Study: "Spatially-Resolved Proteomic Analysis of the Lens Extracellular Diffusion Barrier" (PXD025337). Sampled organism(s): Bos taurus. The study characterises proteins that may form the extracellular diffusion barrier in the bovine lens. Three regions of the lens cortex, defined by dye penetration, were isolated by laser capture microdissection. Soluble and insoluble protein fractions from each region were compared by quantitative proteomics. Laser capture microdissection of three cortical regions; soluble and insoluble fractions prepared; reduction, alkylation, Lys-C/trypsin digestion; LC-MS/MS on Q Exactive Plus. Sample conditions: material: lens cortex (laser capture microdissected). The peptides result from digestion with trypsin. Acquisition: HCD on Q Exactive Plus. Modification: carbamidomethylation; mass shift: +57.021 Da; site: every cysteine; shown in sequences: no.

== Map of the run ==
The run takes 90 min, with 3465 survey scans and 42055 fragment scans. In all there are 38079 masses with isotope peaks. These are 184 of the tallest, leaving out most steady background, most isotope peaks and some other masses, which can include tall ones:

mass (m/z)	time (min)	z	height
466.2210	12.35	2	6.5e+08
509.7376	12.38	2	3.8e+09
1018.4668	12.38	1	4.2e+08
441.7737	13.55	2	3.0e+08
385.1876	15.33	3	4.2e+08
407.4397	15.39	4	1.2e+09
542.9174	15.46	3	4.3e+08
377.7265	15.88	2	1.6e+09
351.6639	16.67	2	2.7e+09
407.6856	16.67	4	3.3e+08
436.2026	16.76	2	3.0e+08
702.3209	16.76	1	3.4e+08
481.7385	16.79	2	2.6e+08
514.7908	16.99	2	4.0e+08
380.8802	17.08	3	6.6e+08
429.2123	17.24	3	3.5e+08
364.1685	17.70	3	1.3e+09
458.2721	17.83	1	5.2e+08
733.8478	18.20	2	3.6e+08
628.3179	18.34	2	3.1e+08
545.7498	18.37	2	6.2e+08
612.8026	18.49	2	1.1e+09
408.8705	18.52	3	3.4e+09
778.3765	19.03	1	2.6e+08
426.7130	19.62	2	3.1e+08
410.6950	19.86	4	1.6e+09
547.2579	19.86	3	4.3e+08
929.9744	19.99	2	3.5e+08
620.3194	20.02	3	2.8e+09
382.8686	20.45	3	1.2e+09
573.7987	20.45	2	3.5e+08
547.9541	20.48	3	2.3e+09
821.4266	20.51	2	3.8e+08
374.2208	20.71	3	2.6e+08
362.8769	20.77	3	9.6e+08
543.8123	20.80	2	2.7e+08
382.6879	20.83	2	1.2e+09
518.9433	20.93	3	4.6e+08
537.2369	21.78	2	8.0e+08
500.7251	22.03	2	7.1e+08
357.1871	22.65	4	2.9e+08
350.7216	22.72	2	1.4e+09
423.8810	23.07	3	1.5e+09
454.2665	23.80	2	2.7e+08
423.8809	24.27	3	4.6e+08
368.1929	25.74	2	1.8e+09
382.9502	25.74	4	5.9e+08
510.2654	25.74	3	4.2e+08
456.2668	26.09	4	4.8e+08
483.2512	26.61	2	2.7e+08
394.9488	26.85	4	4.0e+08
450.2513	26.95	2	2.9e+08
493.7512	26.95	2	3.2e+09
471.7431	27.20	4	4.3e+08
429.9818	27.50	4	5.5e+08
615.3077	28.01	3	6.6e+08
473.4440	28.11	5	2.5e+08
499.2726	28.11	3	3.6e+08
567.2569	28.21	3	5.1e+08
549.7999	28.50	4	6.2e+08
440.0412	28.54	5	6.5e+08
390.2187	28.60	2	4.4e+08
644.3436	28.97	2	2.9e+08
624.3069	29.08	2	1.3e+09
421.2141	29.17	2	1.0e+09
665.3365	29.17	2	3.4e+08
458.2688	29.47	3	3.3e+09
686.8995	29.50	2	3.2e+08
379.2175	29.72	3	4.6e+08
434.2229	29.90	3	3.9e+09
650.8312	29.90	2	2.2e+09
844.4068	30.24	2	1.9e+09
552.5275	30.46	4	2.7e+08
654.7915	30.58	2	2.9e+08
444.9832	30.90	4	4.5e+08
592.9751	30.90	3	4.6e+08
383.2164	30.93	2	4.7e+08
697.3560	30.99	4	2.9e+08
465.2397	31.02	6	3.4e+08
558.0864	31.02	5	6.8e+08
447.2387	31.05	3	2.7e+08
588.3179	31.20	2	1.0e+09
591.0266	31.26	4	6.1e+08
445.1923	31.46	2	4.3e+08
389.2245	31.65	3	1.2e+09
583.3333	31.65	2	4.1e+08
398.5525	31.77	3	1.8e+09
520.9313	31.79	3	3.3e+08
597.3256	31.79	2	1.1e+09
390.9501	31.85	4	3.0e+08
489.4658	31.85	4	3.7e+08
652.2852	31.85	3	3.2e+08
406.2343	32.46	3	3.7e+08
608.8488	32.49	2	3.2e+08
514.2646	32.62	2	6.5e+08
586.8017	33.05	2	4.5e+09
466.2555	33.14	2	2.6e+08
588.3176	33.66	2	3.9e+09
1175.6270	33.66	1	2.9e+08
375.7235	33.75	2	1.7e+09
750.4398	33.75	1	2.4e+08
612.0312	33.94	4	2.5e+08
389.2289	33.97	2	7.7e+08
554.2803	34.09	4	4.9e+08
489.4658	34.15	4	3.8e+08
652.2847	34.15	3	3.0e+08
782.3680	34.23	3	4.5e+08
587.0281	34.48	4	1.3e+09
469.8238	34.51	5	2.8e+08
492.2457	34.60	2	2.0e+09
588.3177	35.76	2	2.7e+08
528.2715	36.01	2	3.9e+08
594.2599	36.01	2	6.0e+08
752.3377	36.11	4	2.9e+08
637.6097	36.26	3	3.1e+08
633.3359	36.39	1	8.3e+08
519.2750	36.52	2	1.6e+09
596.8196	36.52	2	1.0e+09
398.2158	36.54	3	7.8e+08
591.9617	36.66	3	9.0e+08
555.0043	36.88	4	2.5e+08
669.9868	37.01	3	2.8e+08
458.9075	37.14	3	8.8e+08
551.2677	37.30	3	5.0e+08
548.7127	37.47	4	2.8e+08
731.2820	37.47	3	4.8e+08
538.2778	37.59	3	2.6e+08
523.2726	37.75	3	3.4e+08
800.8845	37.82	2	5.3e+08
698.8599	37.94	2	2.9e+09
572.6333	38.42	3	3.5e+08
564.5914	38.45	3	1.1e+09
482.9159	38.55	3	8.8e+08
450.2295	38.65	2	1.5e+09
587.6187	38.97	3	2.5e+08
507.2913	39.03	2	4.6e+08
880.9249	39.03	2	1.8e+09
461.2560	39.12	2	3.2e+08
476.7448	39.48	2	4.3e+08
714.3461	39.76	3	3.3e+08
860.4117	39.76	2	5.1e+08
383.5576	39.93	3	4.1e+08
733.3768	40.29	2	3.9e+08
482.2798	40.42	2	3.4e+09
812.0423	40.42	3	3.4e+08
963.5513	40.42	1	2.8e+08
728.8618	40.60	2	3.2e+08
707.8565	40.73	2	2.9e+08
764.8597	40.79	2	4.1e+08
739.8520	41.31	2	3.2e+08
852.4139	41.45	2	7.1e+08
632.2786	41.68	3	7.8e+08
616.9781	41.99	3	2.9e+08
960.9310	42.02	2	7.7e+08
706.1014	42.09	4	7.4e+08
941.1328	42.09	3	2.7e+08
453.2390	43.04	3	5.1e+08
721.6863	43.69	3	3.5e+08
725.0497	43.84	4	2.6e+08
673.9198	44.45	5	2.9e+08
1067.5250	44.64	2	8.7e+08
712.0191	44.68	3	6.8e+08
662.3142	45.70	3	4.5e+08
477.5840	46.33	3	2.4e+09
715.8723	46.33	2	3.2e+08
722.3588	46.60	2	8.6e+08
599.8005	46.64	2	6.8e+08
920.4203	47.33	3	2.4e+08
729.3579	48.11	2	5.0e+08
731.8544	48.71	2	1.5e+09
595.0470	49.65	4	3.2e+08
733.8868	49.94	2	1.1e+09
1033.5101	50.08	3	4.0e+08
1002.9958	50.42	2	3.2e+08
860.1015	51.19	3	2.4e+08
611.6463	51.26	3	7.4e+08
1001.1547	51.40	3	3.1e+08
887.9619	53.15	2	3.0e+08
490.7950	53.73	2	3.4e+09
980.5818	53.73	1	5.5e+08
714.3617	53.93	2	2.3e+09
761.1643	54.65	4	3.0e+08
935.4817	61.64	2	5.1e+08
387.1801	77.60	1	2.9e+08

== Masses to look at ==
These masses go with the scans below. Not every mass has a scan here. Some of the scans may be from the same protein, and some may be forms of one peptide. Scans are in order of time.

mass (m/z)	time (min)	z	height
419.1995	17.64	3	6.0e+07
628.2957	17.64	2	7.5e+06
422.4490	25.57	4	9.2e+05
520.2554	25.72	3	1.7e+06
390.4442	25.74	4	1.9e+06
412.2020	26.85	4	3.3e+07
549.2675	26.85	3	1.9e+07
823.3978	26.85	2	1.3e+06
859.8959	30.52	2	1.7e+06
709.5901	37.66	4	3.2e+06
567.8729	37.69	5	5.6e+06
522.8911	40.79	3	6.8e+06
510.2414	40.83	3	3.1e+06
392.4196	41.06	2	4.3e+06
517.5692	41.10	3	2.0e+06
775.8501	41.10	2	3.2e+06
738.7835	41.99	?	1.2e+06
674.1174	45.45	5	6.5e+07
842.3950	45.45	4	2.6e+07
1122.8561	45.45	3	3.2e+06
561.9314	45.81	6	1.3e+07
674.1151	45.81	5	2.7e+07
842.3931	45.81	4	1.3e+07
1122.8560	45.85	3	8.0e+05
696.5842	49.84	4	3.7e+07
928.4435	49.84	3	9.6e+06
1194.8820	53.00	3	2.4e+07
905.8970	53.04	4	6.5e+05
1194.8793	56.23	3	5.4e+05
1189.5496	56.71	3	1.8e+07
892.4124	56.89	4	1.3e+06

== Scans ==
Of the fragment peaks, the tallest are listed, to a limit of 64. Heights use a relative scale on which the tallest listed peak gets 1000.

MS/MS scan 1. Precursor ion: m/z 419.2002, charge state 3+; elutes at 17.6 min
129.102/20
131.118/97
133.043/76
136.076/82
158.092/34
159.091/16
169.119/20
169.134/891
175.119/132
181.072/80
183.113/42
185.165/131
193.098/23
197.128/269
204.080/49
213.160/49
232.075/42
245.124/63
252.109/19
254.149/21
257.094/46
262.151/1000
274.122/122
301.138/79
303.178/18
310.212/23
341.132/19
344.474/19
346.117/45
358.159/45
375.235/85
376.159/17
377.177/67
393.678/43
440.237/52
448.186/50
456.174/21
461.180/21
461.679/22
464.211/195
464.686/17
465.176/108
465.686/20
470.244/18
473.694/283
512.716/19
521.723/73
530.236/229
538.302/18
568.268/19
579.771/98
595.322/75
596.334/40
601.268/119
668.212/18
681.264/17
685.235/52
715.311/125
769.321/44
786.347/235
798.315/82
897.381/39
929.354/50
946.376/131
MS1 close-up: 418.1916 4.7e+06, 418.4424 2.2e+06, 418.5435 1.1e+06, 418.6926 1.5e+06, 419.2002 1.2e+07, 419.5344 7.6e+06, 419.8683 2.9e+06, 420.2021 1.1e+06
Sequence: PVLCANHSDSR
Est. probability: 99%
Annotation: 175.12 (y1); 262.15 (y2); 377.18 (y3); 464.21 (y4); 601.27 (y5); 301.14 (y5^2); 715.31 (y6); 358.16 (y6^2); 786.35 (y7); 393.68 (y7^2); 946.38 (y8); 473.69 (y8^2); 530.24 (y9^2); 579.77 (y10^2); 197.13 (b2); 310.21 (b3); 470.24 (b4); 158.09 (y1-NH3); 245.12 (y2-NH3); 769.32 (y7-NH3); 929.35 (y8-NH3); 464.69 (y8-H2O^2); 465.18 (y8-NH3^2); 521.72 (y9-NH3^2); 169.13 (a2); 185.17 (VL-CO internal); 204.08 (CA-CO internal); 213.16 (VL internal); 232.08 (CA internal); 252.11 (NH internal); 274.12 (LC internal); 346.12 (CAN internal); 133.04 (immonium C(cam))

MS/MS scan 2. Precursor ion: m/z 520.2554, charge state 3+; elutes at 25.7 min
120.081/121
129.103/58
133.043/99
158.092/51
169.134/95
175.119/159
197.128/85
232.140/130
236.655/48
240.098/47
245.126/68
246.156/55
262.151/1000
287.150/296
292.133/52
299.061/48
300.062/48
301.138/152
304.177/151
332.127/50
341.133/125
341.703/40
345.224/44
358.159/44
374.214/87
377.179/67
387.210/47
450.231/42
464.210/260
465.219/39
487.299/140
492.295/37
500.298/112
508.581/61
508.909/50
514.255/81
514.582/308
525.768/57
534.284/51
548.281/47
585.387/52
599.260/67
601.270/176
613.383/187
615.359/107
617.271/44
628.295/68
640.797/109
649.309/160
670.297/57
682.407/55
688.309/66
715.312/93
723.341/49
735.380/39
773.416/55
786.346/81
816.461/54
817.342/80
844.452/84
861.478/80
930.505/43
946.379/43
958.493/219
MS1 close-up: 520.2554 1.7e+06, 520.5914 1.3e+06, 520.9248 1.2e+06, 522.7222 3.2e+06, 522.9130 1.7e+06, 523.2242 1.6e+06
Against scan 1, this peptide measures about 303.17 Da heavier. Recurring here: scan 1's y3, y4, y5, y5^2, y6, y6^2, y7 and y8. Moved by the same mass: that scan's b2 to 500.30 (b4 here), b3 to 613.38 (b5 here), b4 to 773.42 (b6 here).
Sequence: FRPVLCANHSDSR
Est. probability: 99%
Annotation: 175.12 (y1); 262.15 (y2); 377.18 (y3); 464.21 (y4); 601.27 (y5); 301.14 (y5^2); 715.31 (y6); 358.16 (y6^2); 786.35 (y7); 946.38 (y8); 628.30 (y11^2); 304.18 (b2); 500.30 (b4); 613.38 (b5); 773.42 (b6); 387.21 (b6^2); 844.45 (b7); 958.49 (b8); 548.28 (b9^2); 649.31 (b11^2); 158.09 (y1-NH3); 245.13 (y2-NH3); 292.13 (y5-H2O^2); 287.15 (b2-NH3); 640.80 (b11-NH3^2); 585.39 (a5); 816.46 (a7); 514.26 (parent-H2O^3); 514.58 (parent-NH3^3); 169.13 (PV-CO internal); 197.13 (PV internal); 120.08 (immonium F); 133.04 (immonium C(cam))

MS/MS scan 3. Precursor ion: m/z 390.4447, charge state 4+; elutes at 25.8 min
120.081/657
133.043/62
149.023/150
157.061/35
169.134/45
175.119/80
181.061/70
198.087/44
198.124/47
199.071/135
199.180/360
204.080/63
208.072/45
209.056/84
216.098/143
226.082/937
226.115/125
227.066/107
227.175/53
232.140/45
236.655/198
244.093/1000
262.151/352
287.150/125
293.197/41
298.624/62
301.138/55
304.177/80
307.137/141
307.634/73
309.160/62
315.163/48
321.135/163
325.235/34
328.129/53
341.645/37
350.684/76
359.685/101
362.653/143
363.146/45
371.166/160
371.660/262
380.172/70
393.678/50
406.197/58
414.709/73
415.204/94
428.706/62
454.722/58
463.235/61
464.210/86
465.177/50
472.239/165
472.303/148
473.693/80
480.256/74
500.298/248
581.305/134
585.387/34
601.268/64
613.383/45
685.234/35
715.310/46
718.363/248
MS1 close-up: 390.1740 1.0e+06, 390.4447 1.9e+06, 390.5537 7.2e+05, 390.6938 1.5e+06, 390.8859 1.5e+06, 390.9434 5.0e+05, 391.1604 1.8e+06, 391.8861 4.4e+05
The same neutral mass as scan 2, in a different charge state and at about the same time. Recurring here: scan 2's b4, b5, y1, y2, y4, y5, y5^2 and y6.
Sequence: FRPVLCANHSDSR
Est. probability: 99%
Annotation: 175.12 (y1); 262.15 (y2); 464.21 (y4); 601.27 (y5); 301.14 (y5^2); 715.31 (y6); 393.68 (y7^2); 473.69 (y8^2); 304.18 (b2); 500.30 (b4); 613.38 (b5); 465.18 (y8-NH3^2); 287.15 (b2-NH3); 472.30 (a4); 585.39 (a5); 120.08 (immonium F); 133.04 (immonium C(cam))

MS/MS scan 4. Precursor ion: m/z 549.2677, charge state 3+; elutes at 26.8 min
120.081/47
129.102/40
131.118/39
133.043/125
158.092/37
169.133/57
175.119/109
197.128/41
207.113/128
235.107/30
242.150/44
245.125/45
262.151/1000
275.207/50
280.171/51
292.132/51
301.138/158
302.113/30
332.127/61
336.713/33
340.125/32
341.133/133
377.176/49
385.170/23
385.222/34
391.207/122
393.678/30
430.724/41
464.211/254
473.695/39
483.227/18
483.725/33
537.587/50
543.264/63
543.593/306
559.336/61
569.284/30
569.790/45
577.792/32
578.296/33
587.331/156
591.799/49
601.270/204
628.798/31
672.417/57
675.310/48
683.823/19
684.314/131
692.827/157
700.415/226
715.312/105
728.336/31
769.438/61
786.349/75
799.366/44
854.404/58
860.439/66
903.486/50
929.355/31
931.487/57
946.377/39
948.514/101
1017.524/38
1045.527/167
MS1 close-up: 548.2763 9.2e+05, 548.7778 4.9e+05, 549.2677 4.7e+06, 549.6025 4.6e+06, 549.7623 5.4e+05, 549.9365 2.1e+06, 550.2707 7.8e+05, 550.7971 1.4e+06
Against scan 3, the neutral mass is about 87.03 Da heavier. Shared peaks include scan 3's y1, y2, y4, y5, y5^2, y6, y7^2 and y8^2. Moved by the same mass: scan 3's b2 to 391.21 (b3 here), b4 to 587.33 (b5 here), b5 to 700.42 (b6 here).
Sequence: SFRPVLCANHSDSR
Est. probability: 99%
Annotation: 175.12 (y1); 262.15 (y2); 377.18 (y3); 464.21 (y4); 601.27 (y5); 301.14 (y5^2); 715.31 (y6); 786.35 (y7); 393.68 (y7^2); 946.38 (y8); 473.70 (y8^2); 235.11 (b2); 391.21 (b3); 587.33 (b5); 700.42 (b6); 860.44 (b7); 430.72 (b7^2); 931.49 (b8); 1045.53 (b9); 591.80 (b10^2); 692.83 (b12^2); 158.09 (y1-NH3); 245.13 (y2-NH3); 292.13 (y5-H2O^2); 385.17 (y7-NH3^2); 929.36 (y8-NH3); 683.82 (b12-H2O^2); 684.31 (b12-NH3^2); 207.11 (a2); 559.34 (a5); 672.42 (a6); 903.49 (a8); 1017.52 (a9); 543.26 (parent-H2O^3); 543.59 (parent-NH3^3); 169.13 (PV-CO internal); 197.13 (PV internal); 340.13 (HSD internal); 120.08 (immonium F); 133.04 (immonium C(cam))

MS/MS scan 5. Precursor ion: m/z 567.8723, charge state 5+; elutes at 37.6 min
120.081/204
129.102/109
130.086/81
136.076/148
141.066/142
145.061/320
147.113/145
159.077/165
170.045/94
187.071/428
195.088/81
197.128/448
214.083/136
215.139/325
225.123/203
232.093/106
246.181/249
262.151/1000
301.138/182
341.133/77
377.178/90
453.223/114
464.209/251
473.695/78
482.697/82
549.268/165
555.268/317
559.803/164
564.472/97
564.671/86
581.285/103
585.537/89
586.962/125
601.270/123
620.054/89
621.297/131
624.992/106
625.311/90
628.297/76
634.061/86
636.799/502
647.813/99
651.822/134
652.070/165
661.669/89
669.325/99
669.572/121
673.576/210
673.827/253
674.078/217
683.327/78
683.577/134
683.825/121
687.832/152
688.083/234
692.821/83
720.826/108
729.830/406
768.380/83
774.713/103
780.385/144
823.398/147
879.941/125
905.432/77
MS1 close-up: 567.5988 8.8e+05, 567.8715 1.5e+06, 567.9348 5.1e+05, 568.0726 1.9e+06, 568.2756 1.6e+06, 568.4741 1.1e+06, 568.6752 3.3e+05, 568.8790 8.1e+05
Against scan 4, the neutral mass is about 1189.54 Da heavier. Shared peaks include scan 4's y2, y3, y4, y5, y5^2 and y8^2.
Sequence: SGSAGHHSDQLLSFRPVLCANHSDSR
Est. probability: 90%
Annotation: 262.15 (y2); 377.18 (y3); 464.21 (y4); 601.27 (y5); 301.14 (y5^2); 473.70 (y8^2); 628.30 (y11^2); 823.40 (y14^2); 549.27 (y14^3); 879.94 (y15^2); 586.96 (y15^3); 780.39 (y20^3); 145.06 (b2); 232.09 (b3); 482.70 (b10^2); 214.08 (b3-H2O); 564.47 (parent-NH3^5); 120.08 (immonium F); 564.67 (parent-NH3^5 iso1)

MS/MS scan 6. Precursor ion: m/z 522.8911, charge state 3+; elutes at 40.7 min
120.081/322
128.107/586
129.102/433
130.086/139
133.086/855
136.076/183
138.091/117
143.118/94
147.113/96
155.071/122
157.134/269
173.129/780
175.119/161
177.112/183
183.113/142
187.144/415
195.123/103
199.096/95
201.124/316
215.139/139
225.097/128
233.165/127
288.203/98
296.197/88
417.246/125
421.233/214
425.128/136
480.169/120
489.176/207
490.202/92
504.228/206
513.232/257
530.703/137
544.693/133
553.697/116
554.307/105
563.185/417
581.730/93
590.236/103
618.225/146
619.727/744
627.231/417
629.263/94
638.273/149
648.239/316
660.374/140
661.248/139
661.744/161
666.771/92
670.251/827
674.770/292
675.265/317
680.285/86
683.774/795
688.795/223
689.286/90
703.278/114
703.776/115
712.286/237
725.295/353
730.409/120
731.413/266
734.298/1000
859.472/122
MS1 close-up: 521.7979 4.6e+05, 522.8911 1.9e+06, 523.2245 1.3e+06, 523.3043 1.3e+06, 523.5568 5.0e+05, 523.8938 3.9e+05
Sequence: VTLFEGENFQGCK + a calcium ion in place of two protons (+37.947 Da) (site open)
Est. probability: 90%
Annotation: 147.11 (y1); 489.18 (y8^2); 553.70 (y9^2); 627.23 (y10^2); 683.77 (y11^2); 734.30 (y12^2); 201.12 (b2); 129.10 (y1-H2O); 130.09 (y1-NH3); 480.17 (y8-H2O^2); 544.69 (y9-H2O^2); 618.23 (y10-H2O^2); 674.77 (y11-H2O^2); 675.27 (y11-NH3^2); 725.30 (y12-H2O^2); 183.11 (b2-H2O); 296.20 (b3-H2O); 173.13 (a2); 120.08 (immonium F)

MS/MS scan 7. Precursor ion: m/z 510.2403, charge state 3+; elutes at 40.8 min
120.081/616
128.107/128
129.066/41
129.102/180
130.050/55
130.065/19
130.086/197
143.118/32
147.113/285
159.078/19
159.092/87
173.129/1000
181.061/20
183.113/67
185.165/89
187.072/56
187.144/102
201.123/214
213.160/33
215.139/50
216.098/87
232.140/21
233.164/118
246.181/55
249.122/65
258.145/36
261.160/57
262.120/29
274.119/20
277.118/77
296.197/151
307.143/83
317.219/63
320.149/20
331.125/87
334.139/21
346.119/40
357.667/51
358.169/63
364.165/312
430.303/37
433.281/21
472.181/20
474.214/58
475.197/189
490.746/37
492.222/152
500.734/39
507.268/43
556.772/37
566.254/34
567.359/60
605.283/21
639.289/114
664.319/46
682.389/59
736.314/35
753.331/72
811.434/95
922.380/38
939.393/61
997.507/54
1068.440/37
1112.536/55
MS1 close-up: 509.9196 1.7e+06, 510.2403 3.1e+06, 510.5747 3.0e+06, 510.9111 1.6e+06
Sequence: VTLFEGENFQGCK
Est. probability: 99%
Annotation: 147.11 (y1); 307.14 (y2); 364.17 (y3); 492.22 (y4); 639.29 (y5); 320.15 (y5^2); 753.33 (y6); 939.39 (y8); 1068.44 (y9); 201.12 (b2); 129.10 (y1-H2O); 130.09 (y1-NH3); 474.21 (y4-H2O); 475.20 (y4-NH3); 736.31 (y6-NH3); 922.38 (y8-NH3); 183.11 (b2-H2O); 296.20 (b3-H2O); 173.13 (a2); 159.08 (EG-CO internal); 187.07 (EG internal); 187.14 (TL-CO internal); 215.14 (TL internal); 233.16 (LF-CO internal); 249.12 (FE-CO internal); 261.16 (LF internal); 262.12 (NF internal); 277.12 (FE internal); 334.14 (FEG internal); 346.12 (QGC internal); 120.08 (immonium F)
Probable second peptide in the scan: SLTNDWEDHLAVK, 3+, precursor 509.92. Ions: 246.18 (y2); 317.22 (y3); 430.30 (y4); 567.36 (y5); 682.39 (y6); 811.43 (y7); 997.51 (y8); 1112.54 (y9)

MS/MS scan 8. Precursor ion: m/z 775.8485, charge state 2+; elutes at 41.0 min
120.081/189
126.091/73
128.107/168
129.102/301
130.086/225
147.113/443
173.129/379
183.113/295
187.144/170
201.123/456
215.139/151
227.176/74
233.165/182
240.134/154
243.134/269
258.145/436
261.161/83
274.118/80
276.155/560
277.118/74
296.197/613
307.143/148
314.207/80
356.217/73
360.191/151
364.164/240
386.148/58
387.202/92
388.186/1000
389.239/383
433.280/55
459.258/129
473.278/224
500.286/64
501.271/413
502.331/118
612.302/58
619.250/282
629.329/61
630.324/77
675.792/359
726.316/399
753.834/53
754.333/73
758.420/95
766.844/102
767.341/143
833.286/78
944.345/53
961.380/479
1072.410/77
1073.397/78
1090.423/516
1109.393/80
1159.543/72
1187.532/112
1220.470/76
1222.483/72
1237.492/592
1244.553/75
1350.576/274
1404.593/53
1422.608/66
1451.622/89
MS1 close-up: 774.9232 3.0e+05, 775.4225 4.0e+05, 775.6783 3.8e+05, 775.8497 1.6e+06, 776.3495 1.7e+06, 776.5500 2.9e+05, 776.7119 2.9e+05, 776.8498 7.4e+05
Compared with scan 7, this peptide measures about 21.98 Da heavier. Recurring here: that scan's b2, y1, y2 and y3. Moved by the same mass: scan 7's y8 to 961.38, y9 to 1090.42.
Sequence: VTLFEGENFQGCK + a sodium ion in place of a proton (+21.982 Da) (site open)
Est. probability: 90%
Annotation: 147.11 (y1); 307.14 (y2); 364.16 (y3); 961.38 (y8); 1090.42 (y9); 1237.49 (y10); 619.25 (y10^2); 1350.58 (y11); 675.79 (y11^2); 1451.62 (y12); 726.32 (y12^2); 201.12 (b2); 314.21 (b3); 1187.53 (b10); 1244.55 (b11); 1404.59 (b12); 129.10 (y1-H2O); 130.09 (y1-NH3); 944.35 (y8-NH3); 1072.41 (y9-H2O); 1073.40 (y9-NH3); 1220.47 (y10-NH3); 183.11 (b2-H2O); 296.20 (b3-H2O); 629.33 (b6-H2O); 173.13 (a2); 1159.54 (a10); 766.84 (parent-H2O^2); 767.34 (parent-NH3^2); 187.14 (TL-CO internal); 215.14 (TL internal); 233.17 (LF-CO internal); 261.16 (LF internal); 277.12 (FE internal); 120.08 (immonium F)

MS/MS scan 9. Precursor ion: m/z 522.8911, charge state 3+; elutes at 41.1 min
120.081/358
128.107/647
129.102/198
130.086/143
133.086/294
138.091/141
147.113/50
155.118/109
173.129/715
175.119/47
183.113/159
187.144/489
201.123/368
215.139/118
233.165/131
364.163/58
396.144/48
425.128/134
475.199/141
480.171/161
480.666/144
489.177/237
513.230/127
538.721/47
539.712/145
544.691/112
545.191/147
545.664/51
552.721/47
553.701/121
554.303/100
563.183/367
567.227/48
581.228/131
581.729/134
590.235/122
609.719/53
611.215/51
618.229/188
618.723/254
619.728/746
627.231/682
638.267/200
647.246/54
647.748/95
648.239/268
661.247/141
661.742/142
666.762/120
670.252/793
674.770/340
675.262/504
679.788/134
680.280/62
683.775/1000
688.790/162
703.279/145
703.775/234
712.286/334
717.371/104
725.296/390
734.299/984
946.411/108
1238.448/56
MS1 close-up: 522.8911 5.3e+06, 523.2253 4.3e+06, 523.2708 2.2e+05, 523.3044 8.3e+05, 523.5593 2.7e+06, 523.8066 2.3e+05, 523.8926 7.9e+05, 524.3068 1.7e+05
The same precursor as scan 6 and at about the same time. The peaks in common include that scan's b2, y1, y8^2, y9^2, y10^2, y11^2 and y12^2.
Sequence: VTLFEGENFQGCK with a calcium ion in place of two protons (+37.947 Da) (unlocalised)
Est. probability: 90%
Annotation: 147.11 (y1); 364.16 (y3); 489.18 (y8^2); 553.70 (y9^2); 627.23 (y10^2); 683.78 (y11^2); 734.30 (y12^2); 201.12 (b2); 129.10 (y1-H2O); 130.09 (y1-NH3); 475.20 (y4-NH3); 480.17 (y8-H2O^2); 480.67 (y8-NH3^2); 544.69 (y9-H2O^2); 618.23 (y10-H2O^2); 618.72 (y10-NH3^2); 674.77 (y11-H2O^2); 675.26 (y11-NH3^2); 725.30 (y12-H2O^2); 183.11 (b2-H2O); 173.13 (a2); 187.14 (TL-CO internal); 215.14 (TL internal); 120.08 (immonium F); 545.19 (y9-H2O^2 iso1)

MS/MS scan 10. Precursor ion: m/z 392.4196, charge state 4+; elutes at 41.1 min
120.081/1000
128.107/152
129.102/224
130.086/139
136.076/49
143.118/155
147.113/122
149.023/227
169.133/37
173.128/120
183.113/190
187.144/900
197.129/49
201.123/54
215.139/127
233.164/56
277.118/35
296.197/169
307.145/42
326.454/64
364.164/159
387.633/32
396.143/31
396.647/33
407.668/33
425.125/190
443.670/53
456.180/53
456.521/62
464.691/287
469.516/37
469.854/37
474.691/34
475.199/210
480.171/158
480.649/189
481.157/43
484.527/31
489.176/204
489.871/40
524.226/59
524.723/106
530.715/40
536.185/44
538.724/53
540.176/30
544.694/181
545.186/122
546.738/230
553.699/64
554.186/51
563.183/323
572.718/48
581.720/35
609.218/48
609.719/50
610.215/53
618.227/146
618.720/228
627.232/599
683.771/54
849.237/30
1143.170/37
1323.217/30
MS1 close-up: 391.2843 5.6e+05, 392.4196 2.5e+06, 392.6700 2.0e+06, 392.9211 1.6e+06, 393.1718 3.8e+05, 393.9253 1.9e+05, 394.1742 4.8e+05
Same neutral mass as scan 6, at another charge and at about the same time. The peaks in common include scan 6's b2, y1, y8^2, y9^2, y10^2 and y11^2.
Sequence: VTLFEGENFQGCK, carrying a calcium ion in place of two protons (+37.947 Da) at an undetermined site
Est. probability: 90%
Annotation: 147.11 (y1); 307.15 (y2); 364.16 (y3); 489.18 (y8^2); 553.70 (y9^2); 627.23 (y10^2); 683.77 (y11^2); 201.12 (b2); 129.10 (y1-H2O); 130.09 (y1-NH3); 475.20 (y4-NH3); 480.17 (y8-H2O^2); 544.69 (y9-H2O^2); 545.19 (y9-NH3^2); 618.23 (y10-H2O^2); 618.72 (y10-NH3^2); 183.11 (b2-H2O); 296.20 (b3-H2O); 173.13 (a2); 187.14 (TL-CO internal); 197.13 (TL-H2O internal); 215.14 (TL internal); 277.12 (FE internal); 120.08 (immonium F)

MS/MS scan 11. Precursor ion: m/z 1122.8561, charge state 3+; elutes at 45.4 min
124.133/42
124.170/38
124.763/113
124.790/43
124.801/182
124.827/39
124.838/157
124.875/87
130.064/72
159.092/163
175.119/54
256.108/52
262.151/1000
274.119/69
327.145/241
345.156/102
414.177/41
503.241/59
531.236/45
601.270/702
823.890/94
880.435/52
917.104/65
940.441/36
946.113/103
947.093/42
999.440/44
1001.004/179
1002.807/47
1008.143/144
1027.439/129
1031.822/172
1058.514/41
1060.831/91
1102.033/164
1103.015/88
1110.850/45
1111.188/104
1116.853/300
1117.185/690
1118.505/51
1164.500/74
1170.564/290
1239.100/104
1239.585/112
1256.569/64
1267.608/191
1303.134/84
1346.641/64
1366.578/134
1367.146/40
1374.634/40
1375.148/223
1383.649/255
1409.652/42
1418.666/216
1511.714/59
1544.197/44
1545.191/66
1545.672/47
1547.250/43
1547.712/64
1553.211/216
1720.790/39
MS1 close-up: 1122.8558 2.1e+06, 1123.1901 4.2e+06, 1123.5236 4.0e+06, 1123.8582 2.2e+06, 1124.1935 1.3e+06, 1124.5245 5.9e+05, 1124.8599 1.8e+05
Relative to scan 4, this peptide measures about 1720.77 Da heavier. Recurring here: that scan's y1, y2 and y5. Shifted by that mass, divided by the ion's charge: that scan's b12^2 to 1553.21 (b28^2 here).
Sequence: WSAWSGSAGHHSDQLLSFRPVLCAN(deam)HSDSR
Est. probability: 98%
Annotation: 175.12 (y1); 262.15 (y2); 601.27 (y5); 1256.57 (y11); 823.89 (y14^2); 880.44 (y15^2); 1001.00 (y17^2); 1058.51 (y18^2); 1102.03 (y19^2); 1170.56 (y20^2); 1239.10 (y21^2); 1267.61 (y22^2); 1303.13 (y23^2); 1346.64 (y24^2); 1375.15 (y25^2); 1418.67 (y26^2); 1511.71 (y27^2); 1008.14 (y27^3); 1031.82 (y28^3); 1060.83 (y29^3); 274.12 (b2); 345.16 (b3); 531.24 (b4); 1027.44 (b10); 1164.50 (b11); 1720.79 (b16); 1383.65 (b25^2); 1553.21 (b28^2); 1409.65 (y26-H2O^2); 256.11 (b2-H2O); 327.15 (b3-H2O); 1374.63 (b25-H2O^2); 1544.20 (b28-H2O^2); 503.24 (a4); 999.44 (a10); 1116.85 (parent-H2O^3); 1117.19 (parent-NH3^3); 159.09 (immonium W)

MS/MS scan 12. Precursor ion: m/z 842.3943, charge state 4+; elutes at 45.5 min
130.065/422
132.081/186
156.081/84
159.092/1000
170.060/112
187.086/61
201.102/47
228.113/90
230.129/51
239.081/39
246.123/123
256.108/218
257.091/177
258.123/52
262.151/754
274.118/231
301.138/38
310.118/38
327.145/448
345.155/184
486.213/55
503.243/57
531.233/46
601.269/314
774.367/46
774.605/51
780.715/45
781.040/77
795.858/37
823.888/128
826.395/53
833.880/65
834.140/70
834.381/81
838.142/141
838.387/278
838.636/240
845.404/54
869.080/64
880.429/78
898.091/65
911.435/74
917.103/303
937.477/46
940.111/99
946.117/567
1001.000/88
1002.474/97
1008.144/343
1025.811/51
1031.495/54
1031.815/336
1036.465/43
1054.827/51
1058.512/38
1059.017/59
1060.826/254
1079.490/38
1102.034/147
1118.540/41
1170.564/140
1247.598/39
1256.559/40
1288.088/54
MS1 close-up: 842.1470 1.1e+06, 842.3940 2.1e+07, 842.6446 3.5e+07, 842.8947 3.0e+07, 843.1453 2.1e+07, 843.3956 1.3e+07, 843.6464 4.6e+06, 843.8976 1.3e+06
The same neutral mass as scan 11, at another charge and at about the same time. Shared peaks include scan 11's y15^2, y17^2, y18^2, y19^2, y20^2, y27^3, y28^3 and y29^3.
Sequence: WSAWSGSAGHHSDQLLSFRPVLCAN(deam)HSDSR
Est. probability: 95%
Annotation: 262.15 (y2); 601.27 (y5); 301.14 (y5^2); 1256.56 (y11); 823.89 (y14^2); 880.43 (y15^2); 1001.00 (y17^2); 1058.51 (y18^2); 1102.03 (y19^2); 1170.56 (y20^2); 780.72 (y20^3); 826.40 (y21^3); 845.40 (y22^3); 869.08 (y23^3); 898.09 (y24^3); 917.10 (y25^3); 946.12 (y26^3); 1008.14 (y27^3); 1031.82 (y28^3); 1060.83 (y29^3); 274.12 (b2); 345.16 (b3); 531.23 (b4); 256.11 (b2-H2O); 327.15 (b3-H2O); 246.12 (a2); 503.24 (a4); 838.14 (parent-NH3^4); 230.13 (AW-CO internal); 258.12 (AW internal); 159.09 (immonium W); 838.39 (parent-NH3^4 iso1); 838.64 (parent-NH3^4 iso2); 1059.02 (y18^2 iso1)

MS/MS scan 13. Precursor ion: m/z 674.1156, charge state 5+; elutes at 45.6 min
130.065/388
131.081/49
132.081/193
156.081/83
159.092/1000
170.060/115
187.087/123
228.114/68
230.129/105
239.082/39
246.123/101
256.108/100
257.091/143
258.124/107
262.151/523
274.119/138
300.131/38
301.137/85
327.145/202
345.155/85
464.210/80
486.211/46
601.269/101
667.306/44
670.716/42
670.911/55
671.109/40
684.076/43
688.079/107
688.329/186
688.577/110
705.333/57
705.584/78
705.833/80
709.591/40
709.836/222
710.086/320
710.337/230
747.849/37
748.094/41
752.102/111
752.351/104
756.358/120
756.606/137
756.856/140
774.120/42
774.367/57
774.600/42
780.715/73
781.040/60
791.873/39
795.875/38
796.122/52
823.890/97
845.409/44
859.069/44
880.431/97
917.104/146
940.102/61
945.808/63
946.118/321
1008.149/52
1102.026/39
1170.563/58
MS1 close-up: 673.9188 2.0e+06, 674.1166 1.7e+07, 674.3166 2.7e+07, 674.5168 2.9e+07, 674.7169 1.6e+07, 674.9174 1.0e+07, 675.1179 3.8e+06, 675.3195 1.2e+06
Same neutral mass as scan 11, at another charge and at about the same time. The peaks in common include scan 11's b3, y2, y5, y14^2, y15^2, y19^2, y20^2 and y27^3.
Sequence: WSAWSGSAGHHSDQLLSFRPVLCAN(deam)HSDSR
Est. probability: 85%
Annotation: 262.15 (y2); 464.21 (y4); 601.27 (y5); 301.14 (y5^2); 823.89 (y14^2); 880.43 (y15^2); 1102.03 (y19^2); 1170.56 (y20^2); 780.72 (y20^3); 845.41 (y22^3); 917.10 (y25^3); 946.12 (y26^3); 1008.15 (y27^3); 274.12 (b2); 345.16 (b3); 256.11 (b2-H2O); 327.15 (b3-H2O); 246.12 (a2); 670.72 (parent-NH3^5); 230.13 (AW-CO internal); 258.12 (AW internal); 159.09 (immonium W); 670.91 (parent-NH3^5 iso1); 671.11 (parent-NH3^5 iso2)

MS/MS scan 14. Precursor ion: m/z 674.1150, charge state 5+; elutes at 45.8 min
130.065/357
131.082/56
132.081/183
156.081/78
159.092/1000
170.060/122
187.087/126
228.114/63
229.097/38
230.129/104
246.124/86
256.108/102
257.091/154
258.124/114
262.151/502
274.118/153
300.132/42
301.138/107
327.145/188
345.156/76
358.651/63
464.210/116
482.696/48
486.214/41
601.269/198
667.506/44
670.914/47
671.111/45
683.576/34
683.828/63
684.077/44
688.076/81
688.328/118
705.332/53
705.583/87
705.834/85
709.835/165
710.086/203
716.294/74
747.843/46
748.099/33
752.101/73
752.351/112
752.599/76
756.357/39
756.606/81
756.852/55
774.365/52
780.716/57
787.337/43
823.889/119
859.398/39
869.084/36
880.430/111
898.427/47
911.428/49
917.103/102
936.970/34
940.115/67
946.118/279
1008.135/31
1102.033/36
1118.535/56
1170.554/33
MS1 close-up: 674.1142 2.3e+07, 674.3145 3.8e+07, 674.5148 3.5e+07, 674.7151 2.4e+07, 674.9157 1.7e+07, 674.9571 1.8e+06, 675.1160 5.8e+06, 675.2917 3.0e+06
The same precursor as scan 13 and at about the same time. Shared peaks include that scan's y14^2, y15^2, y19^2, y20^2, y20^3, y25^3, y26^3 and y27^3.
Sequence: WSAWSGSAGHHSDQLLSFRPVLCAN(deam)HSDSR
Est. probability: 99%
Annotation: 262.15 (y2); 464.21 (y4); 601.27 (y5); 301.14 (y5^2); 716.29 (y6); 358.65 (y6^2); 787.34 (y7); 823.89 (y14^2); 880.43 (y15^2); 936.97 (y16^2); 1102.03 (y19^2); 1170.55 (y20^2); 780.72 (y20^3); 869.08 (y23^3); 917.10 (y25^3); 946.12 (y26^3); 1008.14 (y27^3); 274.12 (b2); 345.16 (b3); 256.11 (b2-H2O); 327.15 (b3-H2O); 246.12 (a2); 230.13 (AW-CO internal); 258.12 (AW internal); 159.09 (immonium W)

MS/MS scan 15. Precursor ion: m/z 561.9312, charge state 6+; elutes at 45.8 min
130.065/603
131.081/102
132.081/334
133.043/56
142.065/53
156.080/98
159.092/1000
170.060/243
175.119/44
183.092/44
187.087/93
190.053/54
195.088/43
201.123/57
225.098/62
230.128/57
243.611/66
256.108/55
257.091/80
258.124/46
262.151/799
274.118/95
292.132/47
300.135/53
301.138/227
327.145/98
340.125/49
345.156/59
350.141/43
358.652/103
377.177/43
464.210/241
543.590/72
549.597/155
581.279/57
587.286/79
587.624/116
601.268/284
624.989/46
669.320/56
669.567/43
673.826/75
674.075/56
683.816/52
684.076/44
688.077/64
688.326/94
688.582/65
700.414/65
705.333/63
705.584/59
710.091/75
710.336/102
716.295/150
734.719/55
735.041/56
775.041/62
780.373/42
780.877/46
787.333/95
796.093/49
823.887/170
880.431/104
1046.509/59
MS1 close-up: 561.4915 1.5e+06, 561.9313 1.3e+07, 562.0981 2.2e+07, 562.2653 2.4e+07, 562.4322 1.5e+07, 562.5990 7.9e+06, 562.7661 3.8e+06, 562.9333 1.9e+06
Same neutral mass as scan 13, at another charge and at about the same time. Recurring here: that scan's b2, b3, y2, y4, y5, y5^2, y14^2 and y15^2.
Sequence: WSAWSGSAGHHSDQLLSFRPVLCAN(deam)HSDSR
Est. probability: 90%
Annotation: 175.12 (y1); 262.15 (y2); 377.18 (y3); 464.21 (y4); 601.27 (y5); 301.14 (y5^2); 716.30 (y6); 358.65 (y6^2); 787.33 (y7); 780.37 (y13^2); 823.89 (y14^2); 549.60 (y14^3); 880.43 (y15^2); 587.29 (y15^3); 624.99 (y16^3); 274.12 (b2); 345.16 (b3); 292.13 (y5-H2O^2); 350.14 (y6-NH3^2); 256.11 (b2-H2O); 327.15 (b3-H2O); 195.09 (GH internal); 201.12 (LS internal); 225.10 (HS internal); 230.13 (AW-CO internal); 258.12 (AW internal); 340.13 (HSD internal); 133.04 (immonium C(cam)); 159.09 (immonium W); 587.62 (y15^3 iso1); 780.88 (y13^2 iso1)

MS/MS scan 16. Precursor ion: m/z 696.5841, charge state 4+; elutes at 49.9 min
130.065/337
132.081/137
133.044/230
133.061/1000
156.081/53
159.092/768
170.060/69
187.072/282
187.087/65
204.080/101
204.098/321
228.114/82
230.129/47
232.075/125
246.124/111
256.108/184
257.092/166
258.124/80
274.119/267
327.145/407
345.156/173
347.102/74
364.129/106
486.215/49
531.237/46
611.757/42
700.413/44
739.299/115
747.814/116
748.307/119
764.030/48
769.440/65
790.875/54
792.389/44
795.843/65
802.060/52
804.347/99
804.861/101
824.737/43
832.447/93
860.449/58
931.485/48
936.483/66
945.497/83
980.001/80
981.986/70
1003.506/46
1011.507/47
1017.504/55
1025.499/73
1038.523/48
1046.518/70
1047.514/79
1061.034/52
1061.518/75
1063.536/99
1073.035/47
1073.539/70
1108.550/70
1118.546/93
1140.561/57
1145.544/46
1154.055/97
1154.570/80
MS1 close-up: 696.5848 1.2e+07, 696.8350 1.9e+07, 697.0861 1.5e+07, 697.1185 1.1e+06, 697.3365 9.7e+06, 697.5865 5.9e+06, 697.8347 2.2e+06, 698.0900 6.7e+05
Relative to scan 14, the neutral mass is about 583.23 Da lighter. Shared peaks include scan 14's b2 and b3. Moved by the same mass: scan 14's y6 to 133.06 (y1 here).
Sequence: WSAWSGSAGHHSDQLLSFRPVLCAN
Est. probability: 90%
Annotation: 133.06 (y1); 204.10 (y2); 364.13 (y3); 1063.54 (y9); 1011.51 (y18^2); 274.12 (b2); 345.16 (b3); 531.24 (b4); 747.81 (b14^2); 804.35 (b15^2); 1154.06 (b21^2); 187.07 (y2-NH3); 347.10 (y3-NH3); 1046.52 (y9-NH3); 256.11 (b2-H2O); 327.15 (b3-H2O); 739.30 (b14-NH3^2); 795.84 (b15-NH3^2); 1145.54 (b21-NH3^2); 246.12 (a2); 204.08 (CA-CO internal); 230.13 (AW-CO internal); 232.08 (CA internal); 258.12 (AW internal); 133.04 (immonium C(cam)); 159.09 (immonium W); 1047.51 (y9-NH3 iso1)

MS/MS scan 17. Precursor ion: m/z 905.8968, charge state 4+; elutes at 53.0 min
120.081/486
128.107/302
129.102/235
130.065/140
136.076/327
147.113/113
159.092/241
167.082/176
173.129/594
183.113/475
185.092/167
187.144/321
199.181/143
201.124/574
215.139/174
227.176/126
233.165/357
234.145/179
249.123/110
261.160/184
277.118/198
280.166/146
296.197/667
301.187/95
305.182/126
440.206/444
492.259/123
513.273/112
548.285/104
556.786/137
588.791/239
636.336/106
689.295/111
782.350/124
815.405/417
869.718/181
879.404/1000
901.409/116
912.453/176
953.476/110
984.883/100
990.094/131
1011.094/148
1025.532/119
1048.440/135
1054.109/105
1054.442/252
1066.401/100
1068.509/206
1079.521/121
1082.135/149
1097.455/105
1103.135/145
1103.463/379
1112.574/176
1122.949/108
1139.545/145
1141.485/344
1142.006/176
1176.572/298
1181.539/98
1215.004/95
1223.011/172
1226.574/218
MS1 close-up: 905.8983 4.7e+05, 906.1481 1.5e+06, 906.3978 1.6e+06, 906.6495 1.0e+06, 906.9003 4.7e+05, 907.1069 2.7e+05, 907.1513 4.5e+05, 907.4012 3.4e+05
Sequence: VTLFEGENFQGCKFELNDDYPSLPSM(ox)GWASK + a calcium ion in place of two protons (+37.947 Da) (site open)
Est. probability: 40%
Annotation: 147.11 (y1); 234.15 (y2); 305.18 (y3); 548.29 (y5); 782.35 (y7); 879.40 (y8); 440.21 (y8^2); 1079.52 (y10); 1176.57 (y11); 588.79 (y11^2); 1054.11 (y27^3); 1103.14 (y28^3); 201.12 (b2); 1141.49 (b19^2); 1223.01 (b20^2); 129.10 (y1-H2O); 815.41 (y8-CH4SO); 1112.57 (y11-CH4SO); 183.11 (b2-H2O); 296.20 (b3-H2O); 173.13 (a2); 167.08 (PS-H2O internal); 185.09 (PS internal); 187.14 (TL-CO internal); 215.14 (TL internal); 233.17 (LF-CO internal); 249.12 (FE-CO internal); 261.16 (LF internal); 277.12 (FE internal); 120.08 (immonium F); 136.08 (immonium Y); 159.09 (immonium W); 1054.44 (y27^3 iso1); 1103.46 (y28^3 iso1)

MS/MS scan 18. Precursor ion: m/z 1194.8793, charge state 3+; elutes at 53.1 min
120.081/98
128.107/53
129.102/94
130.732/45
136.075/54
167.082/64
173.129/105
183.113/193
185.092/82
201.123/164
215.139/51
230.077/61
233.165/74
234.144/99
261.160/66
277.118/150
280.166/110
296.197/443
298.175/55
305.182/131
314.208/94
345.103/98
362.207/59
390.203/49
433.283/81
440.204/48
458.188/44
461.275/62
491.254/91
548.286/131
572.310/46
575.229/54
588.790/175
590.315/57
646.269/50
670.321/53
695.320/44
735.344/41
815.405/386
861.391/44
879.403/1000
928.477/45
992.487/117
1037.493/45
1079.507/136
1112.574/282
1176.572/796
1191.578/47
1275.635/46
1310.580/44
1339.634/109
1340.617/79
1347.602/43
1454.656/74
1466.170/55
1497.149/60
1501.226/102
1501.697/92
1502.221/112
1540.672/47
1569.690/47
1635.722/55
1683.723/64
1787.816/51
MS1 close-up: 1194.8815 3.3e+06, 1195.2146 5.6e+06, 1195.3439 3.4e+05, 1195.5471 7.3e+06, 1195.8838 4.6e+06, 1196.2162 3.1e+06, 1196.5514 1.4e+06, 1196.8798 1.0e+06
Sequence: VTLFEGENFQGCKFELNDDYPSLPSM(ox)GWASK
Est. probability: 99%
Annotation: 234.14 (y2); 305.18 (y3); 548.29 (y5); 695.32 (y6); 879.40 (y8); 440.20 (y8^2); 992.49 (y9); 1079.51 (y10); 1176.57 (y11); 588.79 (y11^2); 1339.63 (y12); 670.32 (y12^2); 1454.66 (y13); 1569.69 (y14); 1683.72 (y15); 1497.15 (y26^2); 201.12 (b2); 314.21 (b3); 461.28 (b4); 590.32 (b5); 1037.49 (b9); 129.10 (y1-H2O); 815.41 (y8-CH4SO); 861.39 (y8-H2O); 1112.57 (y11-CH4SO); 1275.64 (y12-CH4SO); 183.11 (b2-H2O); 296.20 (b3-H2O); 572.31 (b5-H2O); 173.13 (a2); 433.28 (a4); 167.08 (PS-H2O internal); 185.09 (PS internal); 215.14 (TL internal); 230.08 (ND internal); 233.17 (LF-CO internal); 261.16 (LF internal); 277.12 (FE internal); 280.17 (PSL-H2O internal); 298.18 (PSL internal); 345.10 (NDD internal); 362.21 (TLF internal); 390.20 (LFE internal); 458.19 (LNDD internal); 575.23 (PSM(ox)GW internal); 646.27 (PSM(ox)GWA internal); 120.08 (immonium F); 136.08 (immonium Y)

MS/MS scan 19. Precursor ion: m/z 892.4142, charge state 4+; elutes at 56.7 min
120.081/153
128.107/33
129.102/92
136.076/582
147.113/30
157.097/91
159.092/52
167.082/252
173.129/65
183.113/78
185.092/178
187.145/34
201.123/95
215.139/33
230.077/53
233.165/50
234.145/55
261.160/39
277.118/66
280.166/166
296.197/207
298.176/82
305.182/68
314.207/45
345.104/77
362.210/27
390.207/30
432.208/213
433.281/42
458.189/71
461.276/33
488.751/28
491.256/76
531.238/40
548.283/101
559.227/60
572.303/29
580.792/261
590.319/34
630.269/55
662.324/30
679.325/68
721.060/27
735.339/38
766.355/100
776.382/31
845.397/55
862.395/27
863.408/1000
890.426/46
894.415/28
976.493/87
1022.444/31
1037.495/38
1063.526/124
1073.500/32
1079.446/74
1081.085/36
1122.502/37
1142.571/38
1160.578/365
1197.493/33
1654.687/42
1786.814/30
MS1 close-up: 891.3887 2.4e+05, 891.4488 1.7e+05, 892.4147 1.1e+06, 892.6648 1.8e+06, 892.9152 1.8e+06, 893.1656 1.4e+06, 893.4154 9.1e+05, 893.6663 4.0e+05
Against scan 18, the neutral mass is about 15.99 Da lighter. Shared peaks include that scan's b2, b3, b4, b5, b9, y2, y3 and y5. Shifted by that mass, divided by the ion's charge: scan 18's y6 to 679.33, y8 to 863.41, y8^2 to 432.21, y9 to 976.49, y10 to 1063.53.
Sequence: VTLFEGENFQGCKFELNDDYPSLPSMGWASK
Est. probability: 99%
Annotation: 147.11 (y1); 234.15 (y2); 305.18 (y3); 548.28 (y5); 679.33 (y6); 766.36 (y7); 863.41 (y8); 432.21 (y8^2); 976.49 (y9); 488.75 (y9^2); 1063.53 (y10); 1160.58 (y11); 580.79 (y11^2); 662.32 (y12^2); 201.12 (b2); 314.21 (b3); 461.28 (b4); 590.32 (b5); 776.38 (b7); 890.43 (b8); 1037.50 (b9); 1786.81 (b15); 1122.50 (b19^2); 129.10 (y1-H2O); 845.40 (y8-H2O); 1142.57 (y11-H2O); 183.11 (b2-H2O); 296.20 (b3-H2O); 572.30 (b5-H2O); 173.13 (a2); 433.28 (a4); 157.10 (PS-CO internal); 167.08 (PS-H2O internal); 185.09 (PS internal); 187.15 (TL-CO internal); 215.14 (TL internal); 230.08 (ND internal); 233.17 (LF-CO internal); 261.16 (LF internal); 277.12 (FE internal); 280.17 (PSL-H2O internal); 298.18 (PSL internal); 345.10 (NDD internal); 362.21 (TLF internal); 458.19 (LNDD internal); 630.27 (PSMGWA internal); 120.08 (immonium F); 136.08 (immonium Y); 159.09 (immonium W)

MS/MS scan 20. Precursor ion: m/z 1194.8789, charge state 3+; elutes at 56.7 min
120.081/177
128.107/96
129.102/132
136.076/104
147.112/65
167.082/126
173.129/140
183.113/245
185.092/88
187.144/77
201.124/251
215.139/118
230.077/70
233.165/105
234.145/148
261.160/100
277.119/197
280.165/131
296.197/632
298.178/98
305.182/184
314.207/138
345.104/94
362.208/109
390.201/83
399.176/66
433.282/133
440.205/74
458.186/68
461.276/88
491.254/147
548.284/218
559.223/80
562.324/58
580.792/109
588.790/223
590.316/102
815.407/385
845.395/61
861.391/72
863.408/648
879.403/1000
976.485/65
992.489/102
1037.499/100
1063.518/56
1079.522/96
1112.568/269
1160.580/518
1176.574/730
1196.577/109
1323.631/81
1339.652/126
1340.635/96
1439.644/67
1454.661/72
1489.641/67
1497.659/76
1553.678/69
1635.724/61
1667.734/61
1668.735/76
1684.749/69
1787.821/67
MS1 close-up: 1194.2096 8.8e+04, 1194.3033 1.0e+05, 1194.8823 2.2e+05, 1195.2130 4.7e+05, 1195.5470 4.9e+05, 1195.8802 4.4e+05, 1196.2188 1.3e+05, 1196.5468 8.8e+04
The same precursor as scan 18, but 4 min later. Shared peaks include that scan's y5, y8, y8^2, y9, y10, y11, y11^2 and y13.
Sequence: VTLFEGENFQGCKFELNDDYPSLPSM(ox)GWASK
Est. probability: 99%
Annotation: 147.11 (y1); 234.15 (y2); 305.18 (y3); 548.28 (y5); 879.40 (y8); 440.21 (y8^2); 992.49 (y9); 1079.52 (y10); 1176.57 (y11); 588.79 (y11^2); 1454.66 (y13); 201.12 (b2); 314.21 (b3); 461.28 (b4); 590.32 (b5); 1037.50 (b9); 129.10 (y1-H2O); 815.41 (y8-CH4SO); 861.39 (y8-H2O); 1112.57 (y11-CH4SO); 183.11 (b2-H2O); 296.20 (b3-H2O); 173.13 (a2); 433.28 (a4); 562.32 (a5); 167.08 (PS-H2O internal); 185.09 (PS internal); 187.14 (TL-CO internal); 215.14 (TL internal); 230.08 (ND internal); 233.17 (LF-CO internal); 261.16 (LF internal); 277.12 (FE internal); 280.17 (PSL-H2O internal); 298.18 (PSL internal); 345.10 (NDD internal); 362.21 (TLF internal); 390.20 (LFE internal); 458.19 (LNDD internal); 491.25 (TLFE internal); 120.08 (immonium F); 136.08 (immonium Y)

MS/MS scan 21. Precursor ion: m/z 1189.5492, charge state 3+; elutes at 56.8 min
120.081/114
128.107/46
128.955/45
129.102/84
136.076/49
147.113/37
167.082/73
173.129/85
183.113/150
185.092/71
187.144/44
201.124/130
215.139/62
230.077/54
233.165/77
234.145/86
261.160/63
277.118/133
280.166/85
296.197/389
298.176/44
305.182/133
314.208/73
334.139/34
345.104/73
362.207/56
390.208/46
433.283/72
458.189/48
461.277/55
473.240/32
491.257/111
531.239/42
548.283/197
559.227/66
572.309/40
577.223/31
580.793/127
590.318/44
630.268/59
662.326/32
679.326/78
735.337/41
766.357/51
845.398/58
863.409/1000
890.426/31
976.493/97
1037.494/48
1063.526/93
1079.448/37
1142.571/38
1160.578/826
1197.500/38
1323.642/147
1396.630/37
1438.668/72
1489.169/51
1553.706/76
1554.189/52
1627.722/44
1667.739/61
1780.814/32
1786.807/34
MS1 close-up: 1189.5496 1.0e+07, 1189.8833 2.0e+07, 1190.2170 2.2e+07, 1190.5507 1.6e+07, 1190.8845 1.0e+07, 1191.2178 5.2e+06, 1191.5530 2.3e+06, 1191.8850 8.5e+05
The same neutral mass as scan 19, in a different charge state and at about the same time. The peaks in common include that scan's y6, y7, y8, y9, y10, y11, y11^2 and y12^2.
Sequence: VTLFEGENFQGCKFELNDDYPSLPSMGWASK
Est. probability: 99%
Annotation: 147.11 (y1); 234.15 (y2); 305.18 (y3); 491.26 (y4); 548.28 (y5); 679.33 (y6); 766.36 (y7); 863.41 (y8); 976.49 (y9); 1063.53 (y10); 1160.58 (y11); 580.79 (y11^2); 1323.64 (y12); 662.33 (y12^2); 1438.67 (y13); 1553.71 (y14); 1667.74 (y15); 1780.81 (y16); 1489.17 (y26^2); 201.12 (b2); 314.21 (b3); 461.28 (b4); 590.32 (b5); 890.43 (b8); 1037.49 (b9); 1786.81 (b15); 129.10 (y1-H2O); 845.40 (y8-H2O); 1142.57 (y11-H2O); 183.11 (b2-H2O); 296.20 (b3-H2O); 572.31 (b5-H2O); 173.13 (a2); 433.28 (a4); 167.08 (PS-H2O internal); 185.09 (PS internal); 187.14 (TL-CO internal); 215.14 (TL internal); 230.08 (ND internal); 233.17 (LF-CO internal); 261.16 (LF internal); 277.12 (FE internal); 280.17 (PSL-H2O internal); 298.18 (PSL internal); 334.14 (FEG internal); 345.10 (NDD internal); 362.21 (TLF internal); 458.19 (LNDD internal); 630.27 (PSMGWA internal); 120.08 (immonium F); 136.08 (immonium Y)

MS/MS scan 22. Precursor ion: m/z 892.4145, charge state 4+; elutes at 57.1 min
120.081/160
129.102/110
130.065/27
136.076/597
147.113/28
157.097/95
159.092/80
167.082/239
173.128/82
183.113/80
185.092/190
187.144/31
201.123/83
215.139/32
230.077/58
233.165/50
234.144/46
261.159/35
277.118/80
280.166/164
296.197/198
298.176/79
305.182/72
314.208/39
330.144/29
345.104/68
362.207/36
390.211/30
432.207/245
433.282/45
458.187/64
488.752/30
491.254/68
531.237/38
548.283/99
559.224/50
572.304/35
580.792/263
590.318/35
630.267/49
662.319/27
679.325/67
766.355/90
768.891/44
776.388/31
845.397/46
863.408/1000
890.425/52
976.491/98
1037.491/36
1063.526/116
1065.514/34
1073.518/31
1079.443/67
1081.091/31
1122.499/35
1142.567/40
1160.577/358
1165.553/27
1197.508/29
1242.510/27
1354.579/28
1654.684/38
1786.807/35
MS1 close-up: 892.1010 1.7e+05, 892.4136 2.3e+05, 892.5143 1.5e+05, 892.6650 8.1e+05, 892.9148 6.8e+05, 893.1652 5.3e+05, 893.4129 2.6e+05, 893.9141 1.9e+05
The same precursor as scan 19 and at about the same time. Shared peaks include that scan's y8, y8^2, y9, y9^2, y10, y11, y11^2 and y12^2.
Sequence: VTLFEGENFQGCKFELNDDYPSLPSMGWASK
Est. probability: 99%
Annotation: 147.11 (y1); 234.14 (y2); 305.18 (y3); 548.28 (y5); 679.33 (y6); 766.36 (y7); 863.41 (y8); 432.21 (y8^2); 976.49 (y9); 488.75 (y9^2); 1063.53 (y10); 1160.58 (y11); 580.79 (y11^2); 662.32 (y12^2); 201.12 (b2); 314.21 (b3); 590.32 (b5); 776.39 (b7); 890.43 (b8); 1037.49 (b9); 1165.55 (b10); 1786.81 (b15); 1122.50 (b19^2); 129.10 (y1-H2O); 845.40 (y8-H2O); 1142.57 (y11-H2O); 183.11 (b2-H2O); 296.20 (b3-H2O); 572.30 (b5-H2O); 173.13 (a2); 157.10 (PS-CO internal); 167.08 (PS-H2O internal); 185.09 (PS internal); 187.14 (TL-CO internal); 215.14 (TL internal); 230.08 (ND internal); 233.17 (LF-CO internal); 261.16 (LF internal); 277.12 (FE internal); 280.17 (PSL-H2O internal); 298.18 (PSL internal); 345.10 (NDD internal); 362.21 (TLF internal); 458.19 (LNDD internal); 630.27 (PSMGWA internal); 120.08 (immonium F); 136.08 (immonium Y); 159.09 (immonium W)

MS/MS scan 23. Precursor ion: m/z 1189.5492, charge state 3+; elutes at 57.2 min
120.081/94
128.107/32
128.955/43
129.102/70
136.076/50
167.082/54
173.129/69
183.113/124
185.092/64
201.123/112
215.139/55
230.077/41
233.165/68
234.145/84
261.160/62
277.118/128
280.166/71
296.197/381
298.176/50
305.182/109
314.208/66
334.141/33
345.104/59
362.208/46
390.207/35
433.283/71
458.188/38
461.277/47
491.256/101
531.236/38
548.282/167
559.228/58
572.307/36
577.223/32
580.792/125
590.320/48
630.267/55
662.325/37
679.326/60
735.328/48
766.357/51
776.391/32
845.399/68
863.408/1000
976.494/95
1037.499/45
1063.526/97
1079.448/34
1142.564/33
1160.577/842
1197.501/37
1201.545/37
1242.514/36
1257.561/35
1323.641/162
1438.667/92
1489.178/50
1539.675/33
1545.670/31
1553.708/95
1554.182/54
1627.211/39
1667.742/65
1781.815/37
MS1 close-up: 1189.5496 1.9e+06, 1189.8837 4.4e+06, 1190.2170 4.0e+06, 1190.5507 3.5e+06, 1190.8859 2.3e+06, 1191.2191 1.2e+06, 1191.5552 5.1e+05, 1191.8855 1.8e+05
The same precursor as scan 21 and at about the same time. Recurring here: scan 21's y10, y11, y11^2, y12, y12^2, y13, y14 and y15.
Sequence: VTLFEGENFQGCKFELNDDYPSLPSMGWASK
Est. probability: 99%
Annotation: 234.15 (y2); 305.18 (y3); 548.28 (y5); 679.33 (y6); 766.36 (y7); 863.41 (y8); 976.49 (y9); 1063.53 (y10); 1160.58 (y11); 580.79 (y11^2); 1323.64 (y12); 662.33 (y12^2); 1438.67 (y13); 1553.71 (y14); 1667.74 (y15); 1201.55 (y21^2); 1627.21 (y28^2); 201.12 (b2); 314.21 (b3); 461.28 (b4); 590.32 (b5); 776.39 (b7); 1037.50 (b9); 129.10 (y1-H2O); 845.40 (y8-H2O); 1142.56 (y11-H2O); 183.11 (b2-H2O); 296.20 (b3-H2O); 572.31 (b5-H2O); 173.13 (a2); 433.28 (a4); 167.08 (PS-H2O internal); 185.09 (PS internal); 215.14 (TL internal); 230.08 (ND internal); 233.17 (LF-CO internal); 261.16 (LF internal); 277.12 (FE internal); 280.17 (PSL-H2O internal); 298.18 (PSL internal); 334.14 (FEG internal); 345.10 (NDD internal); 362.21 (TLF internal); 458.19 (LNDD internal); 630.27 (PSMGWA internal); 120.08 (immonium F); 136.08 (immonium Y)

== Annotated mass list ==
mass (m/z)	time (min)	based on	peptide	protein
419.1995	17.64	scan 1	PVLCANHSDSR	CRYBA2
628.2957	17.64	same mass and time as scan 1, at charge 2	PVLCANHSDSR	CRYBA2
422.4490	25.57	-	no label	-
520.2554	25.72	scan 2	FRPVLCANHSDSR	CRYBA2
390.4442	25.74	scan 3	FRPVLCANHSDSR	CRYBA2
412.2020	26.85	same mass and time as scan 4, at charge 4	SFRPVLCANHSDSR	CRYBA2
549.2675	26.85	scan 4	SFRPVLCANHSDSR	CRYBA2
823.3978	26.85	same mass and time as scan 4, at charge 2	SFRPVLCANHSDSR	CRYBA2
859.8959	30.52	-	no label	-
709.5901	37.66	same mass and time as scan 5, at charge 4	SGSAGHHSDQLLSFRPVLCANHSDSR	CRYBA2
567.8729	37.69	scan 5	SGSAGHHSDQLLSFRPVLCANHSDSR	CRYBA2
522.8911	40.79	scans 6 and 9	VTLFEGENFQGCK + a calcium ion in place of two protons (+37.947 Da) (site open)	CRYBA2
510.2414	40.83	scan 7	VTLFEGENFQGCK	CRYBA2
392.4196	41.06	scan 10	VTLFEGENFQGCK with a calcium ion in place of two protons (+37.947 Da) (unlocalised)	CRYBA2
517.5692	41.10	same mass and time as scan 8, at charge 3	VTLFEGENFQGCK with a sodium ion in place of a proton (+21.982 Da); the site is not settled	CRYBA2
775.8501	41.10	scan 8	VTLFEGENFQGCK plus a sodium ion in place of a proton (+21.982 Da), site not determined	CRYBA2
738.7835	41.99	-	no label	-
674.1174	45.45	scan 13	WSAWSGSAGHHSDQLLSFRPVLCAN(deam)HSDSR	CRYBA2
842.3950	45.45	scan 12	WSAWSGSAGHHSDQLLSFRPVLCAN(deam)HSDSR	CRYBA2
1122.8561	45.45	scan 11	WSAWSGSAGHHSDQLLSFRPVLCAN(deam)HSDSR	CRYBA2
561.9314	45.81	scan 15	WSAWSGSAGHHSDQLLSFRPVLCAN(deam)HSDSR	CRYBA2
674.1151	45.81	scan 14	WSAWSGSAGHHSDQLLSFRPVLCAN(deam)HSDSR	CRYBA2
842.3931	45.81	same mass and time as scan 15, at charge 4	WSAWSGSAGHHSDQLLSFRPVLCAN(deam)HSDSR	CRYBA2
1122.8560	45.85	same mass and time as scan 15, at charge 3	WSAWSGSAGHHSDQLLSFRPVLCAN(deam)HSDSR	CRYBA2
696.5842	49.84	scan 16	WSAWSGSAGHHSDQLLSFRPVLCAN	CRYBA2
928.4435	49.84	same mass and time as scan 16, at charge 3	WSAWSGSAGHHSDQLLSFRPVLCAN	CRYBA2
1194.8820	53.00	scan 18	VTLFEGENFQGCKFELNDDYPSLPSM(ox)GWASK	CRYBA2
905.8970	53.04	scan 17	VTLFEGENFQGCKFELNDDYPSLPSM(ox)GWASK with a calcium ion in place of two protons (+37.947 Da) (unlocalised) (only a guess)	CRYBA2, if the peptide is right
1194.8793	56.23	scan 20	VTLFEGENFQGCKFELNDDYPSLPSM(ox)GWASK	CRYBA2
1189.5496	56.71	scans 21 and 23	VTLFEGENFQGCKFELNDDYPSLPSMGWASK	CRYBA2
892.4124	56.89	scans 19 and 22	VTLFEGENFQGCKFELNDDYPSLPSMGWASK	CRYBA2

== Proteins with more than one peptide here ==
- Scans 1, 2, 3, 4, 5, 6, 7, 8, 9, 10, 11, 12, 13, 14, 15, 16, 18, 19, 20, 21, 22 and 23: 8 peptides of Beta-crystallin A2 (CRYBA2, P26444). These scans cover residues 78-138 of its 197 residues. Scan 17 may belong here too.